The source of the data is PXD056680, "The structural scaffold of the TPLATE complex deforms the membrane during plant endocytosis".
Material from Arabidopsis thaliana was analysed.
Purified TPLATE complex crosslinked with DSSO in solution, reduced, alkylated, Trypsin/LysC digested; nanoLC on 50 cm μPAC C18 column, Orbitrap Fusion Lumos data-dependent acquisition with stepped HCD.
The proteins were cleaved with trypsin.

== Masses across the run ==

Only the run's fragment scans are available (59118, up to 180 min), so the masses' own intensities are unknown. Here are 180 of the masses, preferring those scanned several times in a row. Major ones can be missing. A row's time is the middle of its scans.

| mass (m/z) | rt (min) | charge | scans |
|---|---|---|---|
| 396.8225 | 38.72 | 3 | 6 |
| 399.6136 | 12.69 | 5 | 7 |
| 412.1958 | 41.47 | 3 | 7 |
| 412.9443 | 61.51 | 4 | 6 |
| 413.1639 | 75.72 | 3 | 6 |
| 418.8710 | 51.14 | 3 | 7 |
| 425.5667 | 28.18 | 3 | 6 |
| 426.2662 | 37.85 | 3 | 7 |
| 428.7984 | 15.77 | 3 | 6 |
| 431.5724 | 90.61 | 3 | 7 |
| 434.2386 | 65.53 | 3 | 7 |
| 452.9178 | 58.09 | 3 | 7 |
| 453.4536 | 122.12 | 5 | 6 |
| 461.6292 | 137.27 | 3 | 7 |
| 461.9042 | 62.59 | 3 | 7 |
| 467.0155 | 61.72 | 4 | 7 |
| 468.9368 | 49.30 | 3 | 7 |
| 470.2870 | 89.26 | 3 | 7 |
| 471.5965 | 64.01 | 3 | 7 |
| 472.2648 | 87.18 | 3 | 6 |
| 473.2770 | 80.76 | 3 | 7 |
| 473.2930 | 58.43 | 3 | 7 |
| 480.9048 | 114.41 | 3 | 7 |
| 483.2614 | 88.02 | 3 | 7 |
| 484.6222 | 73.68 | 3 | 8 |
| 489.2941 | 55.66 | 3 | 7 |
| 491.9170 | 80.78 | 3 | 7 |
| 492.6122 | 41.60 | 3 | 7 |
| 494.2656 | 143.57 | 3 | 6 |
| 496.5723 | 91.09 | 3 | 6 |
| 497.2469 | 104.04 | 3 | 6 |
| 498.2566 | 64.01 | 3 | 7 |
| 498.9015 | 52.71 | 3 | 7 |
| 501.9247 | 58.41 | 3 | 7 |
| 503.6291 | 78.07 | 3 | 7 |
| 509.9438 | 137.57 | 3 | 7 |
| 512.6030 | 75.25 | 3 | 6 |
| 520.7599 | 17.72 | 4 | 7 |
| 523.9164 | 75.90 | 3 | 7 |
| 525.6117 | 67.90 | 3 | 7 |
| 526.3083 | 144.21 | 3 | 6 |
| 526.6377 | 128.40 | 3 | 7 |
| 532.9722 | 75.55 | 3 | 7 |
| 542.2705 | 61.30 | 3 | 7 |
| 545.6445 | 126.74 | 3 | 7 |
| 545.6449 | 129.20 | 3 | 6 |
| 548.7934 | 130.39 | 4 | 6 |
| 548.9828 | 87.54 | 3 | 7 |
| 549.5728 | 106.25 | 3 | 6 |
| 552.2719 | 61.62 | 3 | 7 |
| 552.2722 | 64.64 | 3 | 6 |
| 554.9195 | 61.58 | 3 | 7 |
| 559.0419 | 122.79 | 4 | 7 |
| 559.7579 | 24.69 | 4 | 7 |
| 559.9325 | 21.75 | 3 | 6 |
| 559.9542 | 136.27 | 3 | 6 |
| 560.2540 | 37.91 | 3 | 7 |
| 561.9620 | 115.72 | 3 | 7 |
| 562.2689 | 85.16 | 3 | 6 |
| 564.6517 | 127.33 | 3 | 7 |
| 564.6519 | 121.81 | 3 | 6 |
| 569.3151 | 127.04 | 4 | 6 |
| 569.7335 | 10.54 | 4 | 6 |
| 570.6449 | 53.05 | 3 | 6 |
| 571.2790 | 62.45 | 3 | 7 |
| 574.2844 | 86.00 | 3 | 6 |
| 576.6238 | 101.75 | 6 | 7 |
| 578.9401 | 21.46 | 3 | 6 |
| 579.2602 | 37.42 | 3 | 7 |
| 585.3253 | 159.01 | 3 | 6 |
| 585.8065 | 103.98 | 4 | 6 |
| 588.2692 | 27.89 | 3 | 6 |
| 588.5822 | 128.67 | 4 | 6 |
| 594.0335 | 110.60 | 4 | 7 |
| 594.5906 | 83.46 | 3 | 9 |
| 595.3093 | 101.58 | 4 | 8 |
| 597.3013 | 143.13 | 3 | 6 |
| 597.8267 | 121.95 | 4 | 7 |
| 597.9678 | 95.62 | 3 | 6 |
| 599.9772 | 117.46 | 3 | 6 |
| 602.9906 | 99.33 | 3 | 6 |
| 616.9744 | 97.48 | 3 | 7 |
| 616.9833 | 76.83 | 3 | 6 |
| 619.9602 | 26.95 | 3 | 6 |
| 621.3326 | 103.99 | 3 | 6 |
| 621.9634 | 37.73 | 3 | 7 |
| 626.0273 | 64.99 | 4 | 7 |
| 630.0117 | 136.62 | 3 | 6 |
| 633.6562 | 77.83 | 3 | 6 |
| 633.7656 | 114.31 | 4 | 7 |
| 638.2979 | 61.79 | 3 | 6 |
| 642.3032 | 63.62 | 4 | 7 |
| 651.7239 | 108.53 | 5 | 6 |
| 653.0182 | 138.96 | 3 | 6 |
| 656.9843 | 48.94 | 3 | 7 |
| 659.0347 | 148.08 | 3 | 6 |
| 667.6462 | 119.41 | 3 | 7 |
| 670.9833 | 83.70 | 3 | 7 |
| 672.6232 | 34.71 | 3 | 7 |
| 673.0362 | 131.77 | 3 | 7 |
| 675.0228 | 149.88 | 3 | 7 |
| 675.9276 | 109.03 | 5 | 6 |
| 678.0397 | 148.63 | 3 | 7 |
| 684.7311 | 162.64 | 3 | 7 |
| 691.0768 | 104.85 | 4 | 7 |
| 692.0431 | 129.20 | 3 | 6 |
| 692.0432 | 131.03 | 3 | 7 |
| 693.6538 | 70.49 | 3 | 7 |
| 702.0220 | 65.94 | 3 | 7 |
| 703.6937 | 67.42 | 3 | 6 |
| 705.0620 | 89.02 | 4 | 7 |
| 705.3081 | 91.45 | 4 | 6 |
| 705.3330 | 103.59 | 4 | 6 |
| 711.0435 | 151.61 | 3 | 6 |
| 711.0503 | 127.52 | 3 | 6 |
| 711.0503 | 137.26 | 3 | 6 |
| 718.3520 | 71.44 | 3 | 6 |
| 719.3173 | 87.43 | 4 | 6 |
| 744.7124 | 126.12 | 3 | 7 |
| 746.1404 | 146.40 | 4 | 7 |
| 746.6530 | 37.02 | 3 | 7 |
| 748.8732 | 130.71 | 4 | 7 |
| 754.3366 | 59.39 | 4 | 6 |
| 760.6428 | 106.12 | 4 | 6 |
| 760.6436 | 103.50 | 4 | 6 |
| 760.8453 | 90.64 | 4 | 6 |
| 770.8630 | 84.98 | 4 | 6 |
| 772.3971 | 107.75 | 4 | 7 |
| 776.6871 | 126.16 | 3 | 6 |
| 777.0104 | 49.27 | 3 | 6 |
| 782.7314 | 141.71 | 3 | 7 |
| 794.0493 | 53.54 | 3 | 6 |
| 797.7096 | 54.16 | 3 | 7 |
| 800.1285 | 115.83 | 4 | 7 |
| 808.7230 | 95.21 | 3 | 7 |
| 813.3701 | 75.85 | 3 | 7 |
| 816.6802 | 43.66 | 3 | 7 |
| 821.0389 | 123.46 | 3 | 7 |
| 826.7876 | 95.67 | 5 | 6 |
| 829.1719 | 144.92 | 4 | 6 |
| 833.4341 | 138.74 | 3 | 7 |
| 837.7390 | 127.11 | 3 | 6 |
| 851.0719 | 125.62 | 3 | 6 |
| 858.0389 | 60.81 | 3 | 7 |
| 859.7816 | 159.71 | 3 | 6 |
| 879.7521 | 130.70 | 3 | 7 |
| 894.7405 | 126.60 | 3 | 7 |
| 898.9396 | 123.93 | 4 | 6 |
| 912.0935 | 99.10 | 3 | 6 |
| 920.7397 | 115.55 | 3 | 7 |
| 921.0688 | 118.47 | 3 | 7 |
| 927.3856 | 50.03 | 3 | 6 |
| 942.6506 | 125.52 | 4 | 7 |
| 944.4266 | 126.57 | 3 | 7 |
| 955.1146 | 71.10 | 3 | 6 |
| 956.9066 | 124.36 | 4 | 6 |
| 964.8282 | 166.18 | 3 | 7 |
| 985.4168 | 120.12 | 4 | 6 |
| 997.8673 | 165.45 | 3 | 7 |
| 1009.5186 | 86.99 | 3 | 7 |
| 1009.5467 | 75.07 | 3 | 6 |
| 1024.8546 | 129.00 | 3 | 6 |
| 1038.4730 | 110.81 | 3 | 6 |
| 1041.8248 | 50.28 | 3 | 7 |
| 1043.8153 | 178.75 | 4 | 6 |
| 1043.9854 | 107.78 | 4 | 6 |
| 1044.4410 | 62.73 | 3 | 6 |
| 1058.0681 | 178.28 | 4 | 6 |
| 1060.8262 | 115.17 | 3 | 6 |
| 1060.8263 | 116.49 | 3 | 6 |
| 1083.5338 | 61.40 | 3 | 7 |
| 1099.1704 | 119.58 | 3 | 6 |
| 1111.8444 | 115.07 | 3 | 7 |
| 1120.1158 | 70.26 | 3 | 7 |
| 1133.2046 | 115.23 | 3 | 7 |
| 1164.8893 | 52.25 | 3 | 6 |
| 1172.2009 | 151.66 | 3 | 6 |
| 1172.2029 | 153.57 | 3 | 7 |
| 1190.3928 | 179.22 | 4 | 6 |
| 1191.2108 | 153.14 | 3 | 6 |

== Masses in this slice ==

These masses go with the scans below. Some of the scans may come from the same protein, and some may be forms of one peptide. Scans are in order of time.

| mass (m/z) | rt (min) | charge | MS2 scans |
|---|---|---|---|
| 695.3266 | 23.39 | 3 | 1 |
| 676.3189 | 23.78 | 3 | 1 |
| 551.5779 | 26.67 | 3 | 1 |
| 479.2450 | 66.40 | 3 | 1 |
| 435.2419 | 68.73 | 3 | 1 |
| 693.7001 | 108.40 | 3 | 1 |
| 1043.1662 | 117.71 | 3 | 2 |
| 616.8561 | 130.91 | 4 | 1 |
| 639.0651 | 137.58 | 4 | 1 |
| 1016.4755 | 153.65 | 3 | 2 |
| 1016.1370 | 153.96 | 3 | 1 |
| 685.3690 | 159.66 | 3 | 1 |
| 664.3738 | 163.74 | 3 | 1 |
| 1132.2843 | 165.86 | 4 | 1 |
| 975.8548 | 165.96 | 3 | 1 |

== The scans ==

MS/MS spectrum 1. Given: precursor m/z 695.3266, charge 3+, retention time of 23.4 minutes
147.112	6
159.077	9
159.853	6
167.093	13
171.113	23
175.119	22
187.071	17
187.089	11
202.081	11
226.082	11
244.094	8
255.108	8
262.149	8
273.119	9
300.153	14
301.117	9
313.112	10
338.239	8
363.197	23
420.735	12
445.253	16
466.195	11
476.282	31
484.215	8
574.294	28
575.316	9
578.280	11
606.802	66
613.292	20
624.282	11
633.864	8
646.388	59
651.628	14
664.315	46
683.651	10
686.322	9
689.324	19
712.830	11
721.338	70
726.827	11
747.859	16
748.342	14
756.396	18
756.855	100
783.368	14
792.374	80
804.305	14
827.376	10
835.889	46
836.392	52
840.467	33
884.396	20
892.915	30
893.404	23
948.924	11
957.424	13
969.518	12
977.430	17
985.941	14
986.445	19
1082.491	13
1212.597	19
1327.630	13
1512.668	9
Candidates, best first:
1. LGENSAANDGGEEH(cam)GIITSR, 0.75
2. anything else, 0.25
Source protein: La-related protein 1A (LARP1A, Q940X9), if the peptide is right
Annotation: 175.12 = y(1), 262.15 = y(2), 363.20 = y(3), 476.28 = y(4), 646.39 = y(6), 840.47 = y(7), 420.74 = y(7) 2+, 969.52 = y(8), 1212.60 = y(11), 606.80 = y(11) 2+, 1327.63 = y(12), 664.32 = y(12) 2+, 721.34 = y(13) 2+, 756.86 = y(14) 2+, 792.37 = y(15) 2+, 835.89 = y(16) 2+, 892.92 = y(17) 2+, 957.42 = y(18) 2+, 985.94 = y(19) 2+, 171.11 = b(2), 300.15 = b(3), 748.34 = y(14)-NH3 2+, 783.37 = y(15)-H2O 2+, 827.38 = y(16)-NH3 2+, 884.40 = y(17)-NH3 2+, 948.92 = y(18)-NH3 2+, 977.43 = y(19)-NH3 2+, 689.32 = precursor-H2O 3+, 159.08 = internal SA, 187.07 = internal GE, 202.08 = internal NS, 226.08 = internal EN-H2O, 244.09 = internal EN, 255.11 = internal NSA-H2O, 273.12 = internal NSA, 301.12 = internal GEN, 836.39 = y(16) 2+ isotope, 986.45 = y(19) 2+ isotope

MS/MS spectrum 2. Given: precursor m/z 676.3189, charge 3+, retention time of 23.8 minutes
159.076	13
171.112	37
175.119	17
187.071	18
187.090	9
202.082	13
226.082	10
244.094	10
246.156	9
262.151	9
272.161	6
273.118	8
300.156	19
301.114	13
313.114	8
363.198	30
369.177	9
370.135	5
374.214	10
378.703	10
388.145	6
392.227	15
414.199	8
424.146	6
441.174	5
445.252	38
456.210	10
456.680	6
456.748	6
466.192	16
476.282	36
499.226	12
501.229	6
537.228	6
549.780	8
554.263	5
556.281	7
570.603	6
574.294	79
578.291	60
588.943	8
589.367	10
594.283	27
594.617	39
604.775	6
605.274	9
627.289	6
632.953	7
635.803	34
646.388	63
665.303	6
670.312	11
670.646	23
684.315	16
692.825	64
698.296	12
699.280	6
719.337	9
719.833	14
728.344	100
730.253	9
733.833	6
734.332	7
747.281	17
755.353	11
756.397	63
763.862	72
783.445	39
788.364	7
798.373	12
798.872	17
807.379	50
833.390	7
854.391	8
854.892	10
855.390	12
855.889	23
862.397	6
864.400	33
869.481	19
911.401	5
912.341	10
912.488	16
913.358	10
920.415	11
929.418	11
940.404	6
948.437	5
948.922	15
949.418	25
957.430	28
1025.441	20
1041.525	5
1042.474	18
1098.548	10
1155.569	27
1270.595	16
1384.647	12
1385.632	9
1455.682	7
Candidates, best first:
1. LGENSAANDGGEEHGIITSR, 0.99
Source protein: La-related protein 1A (LARP1A, Q940X9)
Annotation: 175.12 = y(1), 262.15 = y(2), 363.20 = y(3), 476.28 = y(4), 589.37 = y(5), 646.39 = y(6), 783.45 = y(7), 392.23 = y(7) 2+, 912.49 = y(8), 456.75 = y(8) 2+, 1041.53 = y(9), 1098.55 = y(10), 549.78 = y(10) 2+, 1155.57 = y(11), 578.29 = y(11) 2+, 1270.60 = y(12), 635.80 = y(12) 2+, 1384.65 = y(13), 692.83 = y(13) 2+, 1455.68 = y(14), 728.34 = y(14) 2+, 763.86 = y(15) 2+, 807.38 = y(16) 2+, 864.40 = y(17) 2+, 957.43 = y(19) 2+, 171.11 = b(2), 300.16 = b(3), 414.20 = b(4), 501.23 = b(5), 627.29 = y(12)-NH3 2+, 684.32 = y(13)-NH3 2+, 719.34 = y(14)-H2O 2+, 719.83 = y(14)-NH3 2+, 755.35 = y(15)-NH3 2+, 798.37 = y(16)-H2O 2+, 798.87 = y(16)-NH3 2+, 855.39 = y(17)-H2O 2+, 855.89 = y(17)-NH3 2+, 920.42 = y(18)-NH3 2+, 948.92 = y(19)-NH3 2+, 272.16 = a(3), 670.31 = precursor-H2O 3+, 670.65 = precursor-NH3 3+, 159.08 = internal SA, 187.07 = internal GE, 202.08 = internal NS, 226.08 = internal EN-H2O, 244.09 = internal EN, 273.12 = internal NSA, 301.11 = internal GEN, 388.15 = internal GENS, 949.42 = y(19)-NH3 2+ isotope

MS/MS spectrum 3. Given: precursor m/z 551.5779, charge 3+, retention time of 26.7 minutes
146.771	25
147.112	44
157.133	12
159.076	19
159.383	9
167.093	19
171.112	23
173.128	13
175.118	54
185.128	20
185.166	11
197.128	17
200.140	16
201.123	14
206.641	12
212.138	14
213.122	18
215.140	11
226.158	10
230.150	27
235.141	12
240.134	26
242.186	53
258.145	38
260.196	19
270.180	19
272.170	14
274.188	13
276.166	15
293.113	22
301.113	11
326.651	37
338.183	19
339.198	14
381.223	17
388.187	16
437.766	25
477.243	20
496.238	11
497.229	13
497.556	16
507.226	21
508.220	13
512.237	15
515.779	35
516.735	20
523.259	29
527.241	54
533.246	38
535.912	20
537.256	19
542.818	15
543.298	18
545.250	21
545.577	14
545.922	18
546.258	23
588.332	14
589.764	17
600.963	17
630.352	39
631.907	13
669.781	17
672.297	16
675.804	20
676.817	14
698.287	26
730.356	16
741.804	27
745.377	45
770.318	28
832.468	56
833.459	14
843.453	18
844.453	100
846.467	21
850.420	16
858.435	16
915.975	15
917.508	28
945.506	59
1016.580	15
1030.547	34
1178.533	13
Candidates, best first:
1. LGSGC(cam)SEEMNHLYR, 0.98
Source protein: La-related protein 1A (LARP1A, Q940X9)
Annotation: 175.12 = y(1), 338.18 = y(2), 588.33 = y(4), 546.26 = y(8) 2+, 1178.53 = y(9), 589.76 = y(9) 2+, 669.78 = y(10) 2+, 698.29 = y(11) 2+, 741.80 = y(12) 2+, 770.32 = y(13) 2+, 171.11 = b(2), 258.15 = b(3), 537.26 = y(8)-H2O 2+, 240.13 = b(3)-H2O, 230.15 = a(3), 545.58 = precursor-H2O 3+

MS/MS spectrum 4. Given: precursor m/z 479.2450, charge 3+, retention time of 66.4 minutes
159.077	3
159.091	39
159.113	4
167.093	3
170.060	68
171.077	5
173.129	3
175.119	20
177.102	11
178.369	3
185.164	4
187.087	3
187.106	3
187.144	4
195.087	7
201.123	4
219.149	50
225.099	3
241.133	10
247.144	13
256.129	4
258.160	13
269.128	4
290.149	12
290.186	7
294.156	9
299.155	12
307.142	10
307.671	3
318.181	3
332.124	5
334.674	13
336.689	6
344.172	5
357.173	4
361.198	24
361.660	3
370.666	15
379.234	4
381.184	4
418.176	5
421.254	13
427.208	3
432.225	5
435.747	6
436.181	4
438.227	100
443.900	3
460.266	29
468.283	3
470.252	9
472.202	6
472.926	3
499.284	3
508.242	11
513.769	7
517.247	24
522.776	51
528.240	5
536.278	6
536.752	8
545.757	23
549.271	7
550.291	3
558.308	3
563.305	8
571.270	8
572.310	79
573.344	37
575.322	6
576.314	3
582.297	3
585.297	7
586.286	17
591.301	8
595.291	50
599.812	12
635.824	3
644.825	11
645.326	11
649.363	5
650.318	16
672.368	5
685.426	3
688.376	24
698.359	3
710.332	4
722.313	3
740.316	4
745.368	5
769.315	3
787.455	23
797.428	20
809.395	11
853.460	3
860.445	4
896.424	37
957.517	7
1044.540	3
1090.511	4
Candidates, best first:
1. FVVGHSC(cam)LDFVR, 0.99
Source protein: SWI/SNF complex subunit SWI3C (SWI3C, Q9XI07)
Annotation: 175.12 = y(1), 421.25 = y(3), 536.28 = y(4), 649.36 = y(5), 809.40 = y(6), 896.42 = y(7), 517.25 = y(8) 2+, 1090.51 = y(9), 545.76 = y(9) 2+, 595.29 = y(10) 2+, 644.83 = y(11) 2+, 247.14 = b(2), 508.24 = b(9) 2+, 536.75 = y(9)-H2O 2+, 586.29 = y(10)-H2O 2+, 635.82 = y(11)-H2O 2+, 219.15 = a(2), 294.16 = internal VGH, 645.33 = y(11) 2+ isotope

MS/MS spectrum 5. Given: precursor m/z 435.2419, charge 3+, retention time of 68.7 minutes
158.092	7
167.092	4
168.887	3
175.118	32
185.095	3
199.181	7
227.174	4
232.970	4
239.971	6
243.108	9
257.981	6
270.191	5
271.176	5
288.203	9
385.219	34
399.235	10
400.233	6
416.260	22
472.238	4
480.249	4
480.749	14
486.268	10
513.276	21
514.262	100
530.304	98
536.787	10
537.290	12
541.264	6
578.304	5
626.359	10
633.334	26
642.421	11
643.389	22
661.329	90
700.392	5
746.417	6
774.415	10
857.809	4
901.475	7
Candidates, best first:
1. RLDEFLNQLR, 0.99
Source protein: DExH-box ATP-dependent RNA helicase DExH10 (HEN2, Q9ZVW2)
Annotation: 175.12 = y(1), 288.20 = y(2), 416.26 = y(3), 530.30 = y(4), 643.39 = y(5), 270.19 = b(2), 385.22 = b(3), 514.26 = b(4), 661.33 = b(5), 774.42 = b(6), 158.09 = y(1)-NH3, 271.18 = y(2)-NH3, 399.24 = y(3)-NH3, 513.28 = y(4)-NH3, 626.36 = y(5)-NH3, 486.27 = a(4), 633.33 = a(5), 746.42 = a(6), 243.11 = internal NQ

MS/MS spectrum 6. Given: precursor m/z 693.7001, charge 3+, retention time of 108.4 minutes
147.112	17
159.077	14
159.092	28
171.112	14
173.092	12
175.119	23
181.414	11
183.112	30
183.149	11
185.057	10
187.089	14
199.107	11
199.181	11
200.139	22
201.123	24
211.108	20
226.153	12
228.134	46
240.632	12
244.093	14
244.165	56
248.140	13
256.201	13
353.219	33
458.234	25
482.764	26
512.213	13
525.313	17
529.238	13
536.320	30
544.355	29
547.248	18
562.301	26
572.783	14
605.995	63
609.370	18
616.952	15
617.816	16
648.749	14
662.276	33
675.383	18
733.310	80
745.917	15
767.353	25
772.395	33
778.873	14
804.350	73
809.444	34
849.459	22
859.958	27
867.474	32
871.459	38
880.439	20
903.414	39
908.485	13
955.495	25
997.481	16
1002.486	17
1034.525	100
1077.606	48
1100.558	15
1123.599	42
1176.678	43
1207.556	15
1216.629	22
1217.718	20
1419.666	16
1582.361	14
Candidates, best first:
1. TALLHPFSPIVVAADENER, 0.99
Source protein: Regulatory-associated protein of TOR 1 (RAPTOR1, Q93YQ1) (or a close relative)
Annotation: 175.12 = y(1), 547.25 = y(4), 662.28 = y(5), 733.31 = y(6), 804.35 = y(7), 903.41 = y(8), 1002.49 = y(9), 772.40 = y(14) 2+, 173.09 = b(2), 536.32 = b(5), 867.47 = b(8), 482.76 = b(9) 2+, 1077.61 = b(10), 1176.68 = b(11), 529.24 = y(4)-H2O, 849.46 = b(8)-H2O

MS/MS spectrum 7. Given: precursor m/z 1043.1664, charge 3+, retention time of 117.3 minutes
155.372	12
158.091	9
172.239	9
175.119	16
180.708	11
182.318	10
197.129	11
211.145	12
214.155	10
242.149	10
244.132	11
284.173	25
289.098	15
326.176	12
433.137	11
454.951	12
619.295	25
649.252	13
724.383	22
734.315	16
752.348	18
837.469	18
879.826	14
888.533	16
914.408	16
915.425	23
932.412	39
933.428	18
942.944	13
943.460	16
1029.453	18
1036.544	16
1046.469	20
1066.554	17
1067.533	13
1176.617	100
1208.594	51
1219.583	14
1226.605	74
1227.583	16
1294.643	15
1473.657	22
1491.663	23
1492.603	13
Candidates, best first:
1. LPVEDGLLDNVEVSGVTNTENPTN(deam)GYDHK, 0.90
Source protein: SWI/SNF complex subunit SWI3C (SWI3C, Q9XI07)
Annotation: 284.17 = y(2), 619.30 = y(5), 734.32 = y(6), 932.41 = y(8), 1046.47 = y(9), 1491.66 = y(13), 211.15 = b(2), 724.38 = b(7), 837.47 = b(8), 1066.55 = b(10), 1294.64 = b(12), 914.41 = y(8)-H2O, 244.13 = internal VSG, 649.25 = internal PTN(deam)GYD

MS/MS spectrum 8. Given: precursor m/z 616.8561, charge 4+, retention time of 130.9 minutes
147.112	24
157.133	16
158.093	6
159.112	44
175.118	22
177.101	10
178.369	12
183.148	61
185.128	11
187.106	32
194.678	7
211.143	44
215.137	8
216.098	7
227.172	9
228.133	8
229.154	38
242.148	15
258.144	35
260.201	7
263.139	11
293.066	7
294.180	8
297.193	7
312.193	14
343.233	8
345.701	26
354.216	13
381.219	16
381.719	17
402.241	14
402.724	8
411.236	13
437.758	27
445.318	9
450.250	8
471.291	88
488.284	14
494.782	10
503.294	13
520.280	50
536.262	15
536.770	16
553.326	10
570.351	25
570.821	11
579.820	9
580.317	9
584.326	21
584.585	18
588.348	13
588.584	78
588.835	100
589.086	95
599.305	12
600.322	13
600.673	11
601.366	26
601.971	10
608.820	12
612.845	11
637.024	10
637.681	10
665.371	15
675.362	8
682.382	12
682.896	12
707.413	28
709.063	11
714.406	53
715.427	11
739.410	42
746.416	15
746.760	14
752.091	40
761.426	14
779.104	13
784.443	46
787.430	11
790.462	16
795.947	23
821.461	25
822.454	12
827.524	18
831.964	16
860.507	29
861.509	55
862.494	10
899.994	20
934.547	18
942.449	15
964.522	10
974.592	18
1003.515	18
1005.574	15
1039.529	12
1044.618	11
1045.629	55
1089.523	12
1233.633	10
Candidates, best first:
1. IPLTIQHALNSTGIALNHVPAGVK, 0.99
Source protein: Endonuclease or glycosyl hydrolase (AN1_LOCUS16600, A0A654FJZ8)
Annotation: 147.11 = y(1), 471.29 = y(5), 570.35 = y(6), 707.41 = y(7), 354.22 = y(7) 2+, 821.46 = y(8), 411.24 = y(8) 2+, 934.55 = y(9), 312.19 = y(9) 3+, 1005.57 = y(10), 503.29 = y(10) 2+, 588.35 = y(12) 2+, 682.38 = y(14) 2+, 739.41 = y(15) 2+, 795.95 = y(16) 2+, 899.99 = y(18) 2+, 714.41 = y(21) 3+, 752.09 = y(22) 3+, 784.44 = y(23) 3+, 588.58 = y(23) 4+, 211.14 = b(2), 402.24 = b(7) 2+, 437.76 = b(8) 2+, 665.37 = b(19) 3+, 229.15 = y(2)-NH3, 553.33 = y(6)-NH3, 345.70 = y(7)-NH3 2+, 402.72 = y(8)-NH3 2+, 494.78 = y(10)-NH3 2+, 787.43 = y(16)-NH3 2+, 822.45 = y(17)-H2O 2+, 183.15 = a(2), 228.13 = internal AGV, 242.15 = internal GIA, 588.84 = y(23) 4+ isotope, 589.09 = y(23) 4+ 2nd isotope

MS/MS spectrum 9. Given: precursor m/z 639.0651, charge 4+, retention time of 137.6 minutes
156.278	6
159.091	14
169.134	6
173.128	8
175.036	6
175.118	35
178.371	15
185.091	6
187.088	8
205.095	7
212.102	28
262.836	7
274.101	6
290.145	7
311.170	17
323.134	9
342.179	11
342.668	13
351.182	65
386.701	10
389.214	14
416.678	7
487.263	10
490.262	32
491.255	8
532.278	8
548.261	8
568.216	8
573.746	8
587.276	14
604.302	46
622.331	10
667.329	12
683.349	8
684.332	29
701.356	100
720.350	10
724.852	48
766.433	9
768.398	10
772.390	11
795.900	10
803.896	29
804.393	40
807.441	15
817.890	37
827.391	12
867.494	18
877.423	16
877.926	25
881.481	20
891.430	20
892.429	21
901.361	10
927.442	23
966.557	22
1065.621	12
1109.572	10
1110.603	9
Candidates, best first:
1. FGDLVHVLPMHSDWFAPNTVDR, 0.99
Source protein: SWI/SNF complex subunit SWI3C (SWI3C, Q9XI07)
Annotation: 175.12 = y(1), 290.15 = y(2), 389.21 = y(3), 490.26 = y(4), 604.30 = y(5), 701.36 = y(6), 351.18 = y(6) 2+, 772.39 = y(7), 386.70 = y(7) 2+, 205.10 = b(2), 532.28 = b(5), 768.40 = b(7), 881.48 = b(8), 1109.57 = b(10), 667.33 = b(12) 2+, 724.85 = b(13) 2+, 817.89 = b(14) 2+, 891.43 = b(15) 2+, 587.28 = y(5)-NH3, 683.35 = y(6)-H2O, 684.33 = y(6)-NH3, 342.18 = y(6)-H2O 2+, 342.67 = y(6)-NH3 2+, 187.09 = b(2)-H2O, 212.10 = internal PN, 568.22 = internal PMHSD, 159.09 = immonium W

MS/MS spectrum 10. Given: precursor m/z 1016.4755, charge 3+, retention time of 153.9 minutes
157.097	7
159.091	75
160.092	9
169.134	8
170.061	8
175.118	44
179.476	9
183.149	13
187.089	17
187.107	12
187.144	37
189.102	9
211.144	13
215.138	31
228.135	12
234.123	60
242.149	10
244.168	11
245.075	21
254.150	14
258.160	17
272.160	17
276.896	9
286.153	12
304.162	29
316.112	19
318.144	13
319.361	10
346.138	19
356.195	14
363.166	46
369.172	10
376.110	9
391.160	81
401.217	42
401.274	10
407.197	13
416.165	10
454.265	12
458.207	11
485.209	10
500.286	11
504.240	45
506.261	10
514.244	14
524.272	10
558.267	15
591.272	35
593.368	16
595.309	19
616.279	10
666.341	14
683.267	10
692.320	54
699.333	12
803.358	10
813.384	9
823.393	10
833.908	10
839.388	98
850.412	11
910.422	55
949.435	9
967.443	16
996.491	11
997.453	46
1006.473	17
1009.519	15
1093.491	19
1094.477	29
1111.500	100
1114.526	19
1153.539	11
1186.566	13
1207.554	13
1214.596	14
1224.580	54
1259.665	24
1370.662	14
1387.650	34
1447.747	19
Candidates, best first:
1. TIWVGDLQNWMDEAYLNSAFTSAEER selected as M+1, 0.85
2. anything else, 0.15
Source protein: Polyadenylate-binding protein RBP47C' (RBP47C', Q9SX80)
Annotation: 175.12 = y(1), 304.16 = y(2), 504.24 = y(4), 591.27 = y(5), 692.32 = y(6), 839.39 = y(7), 910.42 = y(8), 997.45 = y(9), 1111.50 = y(10), 1224.58 = y(11), 1387.65 = y(12), 215.14 = b(2), 401.22 = b(3), 500.29 = b(4), 286.15 = y(2)-H2O, 1093.49 = y(10)-H2O, 1094.48 = y(10)-NH3, 1207.55 = y(11)-NH3, 1009.52 = b(9)-H2O, 187.14 = a(2), 157.10 = internal VG, 228.14 = internal LN, 242.15 = internal LQ, 245.08 = internal DE, 316.11 = internal DEA, 159.09 = immonium W, 160.09 = immonium W isotope

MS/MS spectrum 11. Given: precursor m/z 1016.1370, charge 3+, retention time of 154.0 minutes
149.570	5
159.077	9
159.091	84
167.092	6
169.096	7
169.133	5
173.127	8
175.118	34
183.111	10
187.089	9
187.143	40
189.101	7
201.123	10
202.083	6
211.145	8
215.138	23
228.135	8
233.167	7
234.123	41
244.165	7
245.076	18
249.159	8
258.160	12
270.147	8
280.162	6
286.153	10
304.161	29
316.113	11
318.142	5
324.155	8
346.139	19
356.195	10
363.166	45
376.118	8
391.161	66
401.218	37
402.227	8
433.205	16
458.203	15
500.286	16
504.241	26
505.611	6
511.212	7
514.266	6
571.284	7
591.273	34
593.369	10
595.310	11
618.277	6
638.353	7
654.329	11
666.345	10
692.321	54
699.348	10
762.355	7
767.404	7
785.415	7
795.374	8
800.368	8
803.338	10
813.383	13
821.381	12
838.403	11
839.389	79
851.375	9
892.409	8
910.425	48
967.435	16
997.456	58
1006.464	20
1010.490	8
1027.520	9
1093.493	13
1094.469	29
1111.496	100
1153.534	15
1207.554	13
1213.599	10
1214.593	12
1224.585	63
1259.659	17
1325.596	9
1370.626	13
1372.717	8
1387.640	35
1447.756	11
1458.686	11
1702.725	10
Candidates, best first:
1. TIWVGDLQNWMDEAYLNSAFTSAEER, 0.99
Source protein: Polyadenylate-binding protein RBP47C' (RBP47C', Q9SX80)
Annotation: 175.12 = y(1), 304.16 = y(2), 433.21 = y(3), 504.24 = y(4), 591.27 = y(5), 692.32 = y(6), 839.39 = y(7), 910.43 = y(8), 997.46 = y(9), 1111.50 = y(10), 1224.59 = y(11), 1387.64 = y(12), 1458.69 = y(13), 215.14 = b(2), 401.22 = b(3), 500.29 = b(4), 785.42 = b(7), 1027.52 = b(9), 1213.60 = b(10), 286.15 = y(2)-H2O, 821.38 = y(7)-H2O, 892.41 = y(8)-H2O, 1093.49 = y(10)-H2O, 1094.47 = y(10)-NH3, 1207.55 = y(11)-NH3, 1370.63 = y(12)-NH3, 654.33 = b(6)-H2O, 767.40 = b(7)-H2O, 1010.49 = b(9)-NH3, 187.14 = a(2), 159.08 = internal SA, 202.08 = internal NS, 228.14 = internal LN, 245.08 = internal DE, 316.11 = internal DEA, 356.20 = internal LQN, 376.12 = internal MDE, 458.20 = internal WVGD, 159.09 = immonium W, 1214.59 = b(10) isotope

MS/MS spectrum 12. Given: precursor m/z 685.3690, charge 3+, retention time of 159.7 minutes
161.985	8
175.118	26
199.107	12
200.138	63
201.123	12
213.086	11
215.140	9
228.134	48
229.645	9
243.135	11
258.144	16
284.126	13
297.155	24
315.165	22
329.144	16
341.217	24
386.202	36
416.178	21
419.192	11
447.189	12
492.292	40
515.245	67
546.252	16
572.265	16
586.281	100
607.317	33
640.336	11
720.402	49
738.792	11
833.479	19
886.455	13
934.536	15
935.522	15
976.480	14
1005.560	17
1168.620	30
Candidates, best first:
1. NILPDAYVYATLIDGFIR, 0.99
Source protein: Pentatricopeptide repeat-containing protein At1g52620 (At1g52620, Q9SSR4)
Annotation: 175.12 = y(1), 492.29 = y(4), 607.32 = y(5), 720.40 = y(6), 833.48 = y(7), 934.54 = y(8), 1005.56 = y(9), 1168.62 = y(10), 228.13 = b(2), 341.22 = b(3), 886.46 = b(8), 200.14 = a(2), 213.09 = internal PD, 215.14 = internal TL, 546.25 = internal PDAYV

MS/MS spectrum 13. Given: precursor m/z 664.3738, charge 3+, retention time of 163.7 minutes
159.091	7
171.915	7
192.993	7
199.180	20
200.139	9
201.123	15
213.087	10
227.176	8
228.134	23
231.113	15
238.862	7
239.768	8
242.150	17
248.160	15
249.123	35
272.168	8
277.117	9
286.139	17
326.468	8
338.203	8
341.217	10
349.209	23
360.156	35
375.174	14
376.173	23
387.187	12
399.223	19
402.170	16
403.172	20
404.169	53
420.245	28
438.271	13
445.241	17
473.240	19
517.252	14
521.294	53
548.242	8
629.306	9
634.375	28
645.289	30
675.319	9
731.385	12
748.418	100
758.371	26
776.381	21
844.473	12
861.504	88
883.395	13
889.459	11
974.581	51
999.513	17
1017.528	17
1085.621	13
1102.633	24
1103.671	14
Candidates, best first:
1. EFTLGDILQILNITATTK, 0.99
Source protein: Endonuclease or glycosyl hydrolase (AN1_LOCUS16600, A0A654FJZ8)
Annotation: 248.16 = y(2), 349.21 = y(3), 420.25 = y(4), 521.29 = y(5), 634.38 = y(6), 748.42 = y(7), 861.50 = y(8), 974.58 = y(9), 1102.63 = y(10), 277.12 = b(2), 776.38 = b(7), 889.46 = b(8), 1017.53 = b(9), 731.39 = y(7)-NH3, 844.47 = y(8)-NH3, 1085.62 = y(10)-NH3, 360.16 = b(3)-H2O, 473.24 = b(4)-H2O, 645.29 = b(6)-H2O, 758.37 = b(7)-H2O, 999.51 = b(9)-H2O, 249.12 = a(2), 199.18 = internal IL-CO, 200.14 = internal LN-CO, 227.18 = internal IL, 228.13 = internal LN, 242.15 = internal LQ, 286.14 = internal LGD, 341.22 = internal ILN, 387.19 = internal TLGD, 399.22 = internal LGDI

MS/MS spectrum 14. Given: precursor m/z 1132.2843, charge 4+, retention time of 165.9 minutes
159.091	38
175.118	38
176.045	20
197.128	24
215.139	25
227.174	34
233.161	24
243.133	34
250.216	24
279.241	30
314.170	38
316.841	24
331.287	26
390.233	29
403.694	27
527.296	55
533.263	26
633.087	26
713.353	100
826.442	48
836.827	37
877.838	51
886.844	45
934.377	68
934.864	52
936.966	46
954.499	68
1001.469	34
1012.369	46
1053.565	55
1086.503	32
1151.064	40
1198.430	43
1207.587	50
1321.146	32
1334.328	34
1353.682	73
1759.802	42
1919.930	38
Candidates, best first:
1. FYGDQDGDNWTDQETLLLLEAVELYNENWVQIADHVGSK selected as M+1, 0.85
2. anything else, 0.15
Source protein: SWI/SNF complex subunit SWI3C (SWI3C, Q9XI07)
Annotation: 390.23 = y(4), 527.30 = y(5), 713.35 = y(7), 826.44 = y(8), 954.50 = y(9), 1053.57 = y(10), 1353.68 = y(12), 936.97 = y(16) 2+, 1001.47 = y(17) 2+, 1151.06 = y(20) 2+, 1207.59 = y(21) 2+, 1012.37 = b(9), 1198.43 = b(10), 197.13 = internal TL-H2O, 215.14 = internal TL, 227.17 = internal LL, 243.13 = internal LE, 314.17 = internal LEA, 159.09 = immonium W

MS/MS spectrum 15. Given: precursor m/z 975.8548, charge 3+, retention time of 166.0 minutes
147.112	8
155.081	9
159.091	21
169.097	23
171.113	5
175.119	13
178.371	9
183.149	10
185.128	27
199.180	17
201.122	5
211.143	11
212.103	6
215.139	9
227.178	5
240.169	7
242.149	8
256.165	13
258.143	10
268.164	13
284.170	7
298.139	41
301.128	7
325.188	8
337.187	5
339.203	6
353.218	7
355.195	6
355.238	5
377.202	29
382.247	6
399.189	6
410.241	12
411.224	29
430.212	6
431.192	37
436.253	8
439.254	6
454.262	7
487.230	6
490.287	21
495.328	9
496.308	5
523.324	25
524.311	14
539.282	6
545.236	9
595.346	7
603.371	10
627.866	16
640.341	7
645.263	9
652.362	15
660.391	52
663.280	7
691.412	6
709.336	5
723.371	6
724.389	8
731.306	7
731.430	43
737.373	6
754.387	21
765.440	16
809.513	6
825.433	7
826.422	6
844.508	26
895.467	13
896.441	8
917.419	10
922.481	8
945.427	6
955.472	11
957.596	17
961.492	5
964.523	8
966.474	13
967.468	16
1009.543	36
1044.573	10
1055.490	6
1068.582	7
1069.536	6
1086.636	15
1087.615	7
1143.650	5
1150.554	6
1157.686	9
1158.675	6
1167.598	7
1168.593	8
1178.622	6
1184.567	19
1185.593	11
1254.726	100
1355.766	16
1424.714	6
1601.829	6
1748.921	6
Candidates, best first:
1. IAAPGISVWNPAFDMTPAELIAGIITEK, 0.99
Source protein: Methylthioribose-1-phosphate isomerase (At2g05830, Q9ZUG4)
Annotation: 147.11 = y(1), 377.20 = y(3), 490.29 = y(4), 603.37 = y(5), 660.39 = y(6), 731.43 = y(7), 844.51 = y(8), 957.60 = y(9), 1086.64 = y(10), 1157.69 = y(11), 1254.73 = y(12), 627.87 = y(12) 2+, 1355.77 = y(13), 1601.83 = y(15), 1748.92 = y(16), 185.13 = b(2), 256.17 = b(3), 353.22 = b(4), 410.24 = b(5), 523.32 = b(6), 1009.54 = b(10), 258.14 = y(2)-H2O, 691.41 = b(8)-H2O, 382.25 = a(5), 495.33 = a(6), 155.08 = internal PG, 169.10 = internal AP, 171.11 = internal GI, 201.12 = internal IS, 212.10 = internal NP, 215.14 = internal IT, 242.15 = internal IAG, 268.16 = internal PGI, 298.14 = internal PAE, 301.13 = internal WN, 339.20 = internal APGI, 355.20 = internal PGIS, 399.19 = internal TPAE, 411.22 = internal PAEL, 431.19 = internal PAFD, 454.26 = internal PGISV, 487.23 = internal SVWN, 524.31 = internal PAELI, 595.35 = internal PAELIA, 640.34 = internal PGISVW, 663.28 = internal PAFDMT, 159.09 = immonium W

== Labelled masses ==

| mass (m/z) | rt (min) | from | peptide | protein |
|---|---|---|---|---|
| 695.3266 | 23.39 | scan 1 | LGENSAANDGGEEH(cam)GIITSR (uncertain) | LARP1A, if the peptide is right |
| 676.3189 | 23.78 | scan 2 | LGENSAANDGGEEHGIITSR | LARP1A |
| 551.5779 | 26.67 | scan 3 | LGSGC(cam)SEEMNHLYR | LARP1A |
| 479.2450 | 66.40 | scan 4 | FVVGHSC(cam)LDFVR | SWI3C |
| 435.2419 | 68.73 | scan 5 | RLDEFLNQLR | HEN2 |
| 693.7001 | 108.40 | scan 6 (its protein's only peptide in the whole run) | TALLHPFSPIVVAADENER | RAPTOR1 (or a close relative) (rests on one peptide) |
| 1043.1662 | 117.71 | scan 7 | LPVEDGLLDNVEVSGVTNTENPTN(deam)GYDHK | SWI3C |
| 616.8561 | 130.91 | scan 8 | IPLTIQHALNSTGIALNHVPAGVK | Endonuclease or glycosyl hydrolase (A0A654FJZ8) |
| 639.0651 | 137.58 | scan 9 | FGDLVHVLPMHSDWFAPNTVDR | SWI3C |
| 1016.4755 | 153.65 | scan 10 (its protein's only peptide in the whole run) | TIWVGDLQNWMDEAYLNSAFTSAEER selected as M+1 | RBP47C' (rests on one peptide) |
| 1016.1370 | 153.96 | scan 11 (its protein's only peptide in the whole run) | TIWVGDLQNWMDEAYLNSAFTSAEER | RBP47C' (rests on one peptide) |
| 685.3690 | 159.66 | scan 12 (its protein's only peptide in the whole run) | NILPDAYVYATLIDGFIR | At1g52620 (rests on one peptide) |
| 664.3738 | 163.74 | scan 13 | EFTLGDILQILNITATTK | Endonuclease or glycosyl hydrolase (A0A654FJZ8) |
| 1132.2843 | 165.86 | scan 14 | FYGDQDGDNWTDQETLLLLEAVELYNENWVQIADHVGSK selected as M+1 | SWI3C |
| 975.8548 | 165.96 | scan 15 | IAAPGISVWNPAFDMTPAELIAGIITEK | At2g05830 |

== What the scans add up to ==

- Scans 2 and 3: 2 peptides of La-related protein 1A (LARP1A, Q940X9). These scans cover residues 556-575 and 689-702 of its 826 residues. Scan 1 may belong here too.
- Scans 4, 7, 9 and 14: 4 peptides of SWI/SNF complex subunit SWI3C (SWI3C, Q9XI07). These scans cover residues 171-192, 377-388, 394-432 and 444-472 of its 807 residues.
- Scans 8 and 13: 2 peptides of Endonuclease or glycosyl hydrolase (AN1_LOCUS16600, A0A654FJZ8). These scans cover residues 78-101 and 619-636 of its 673 residues.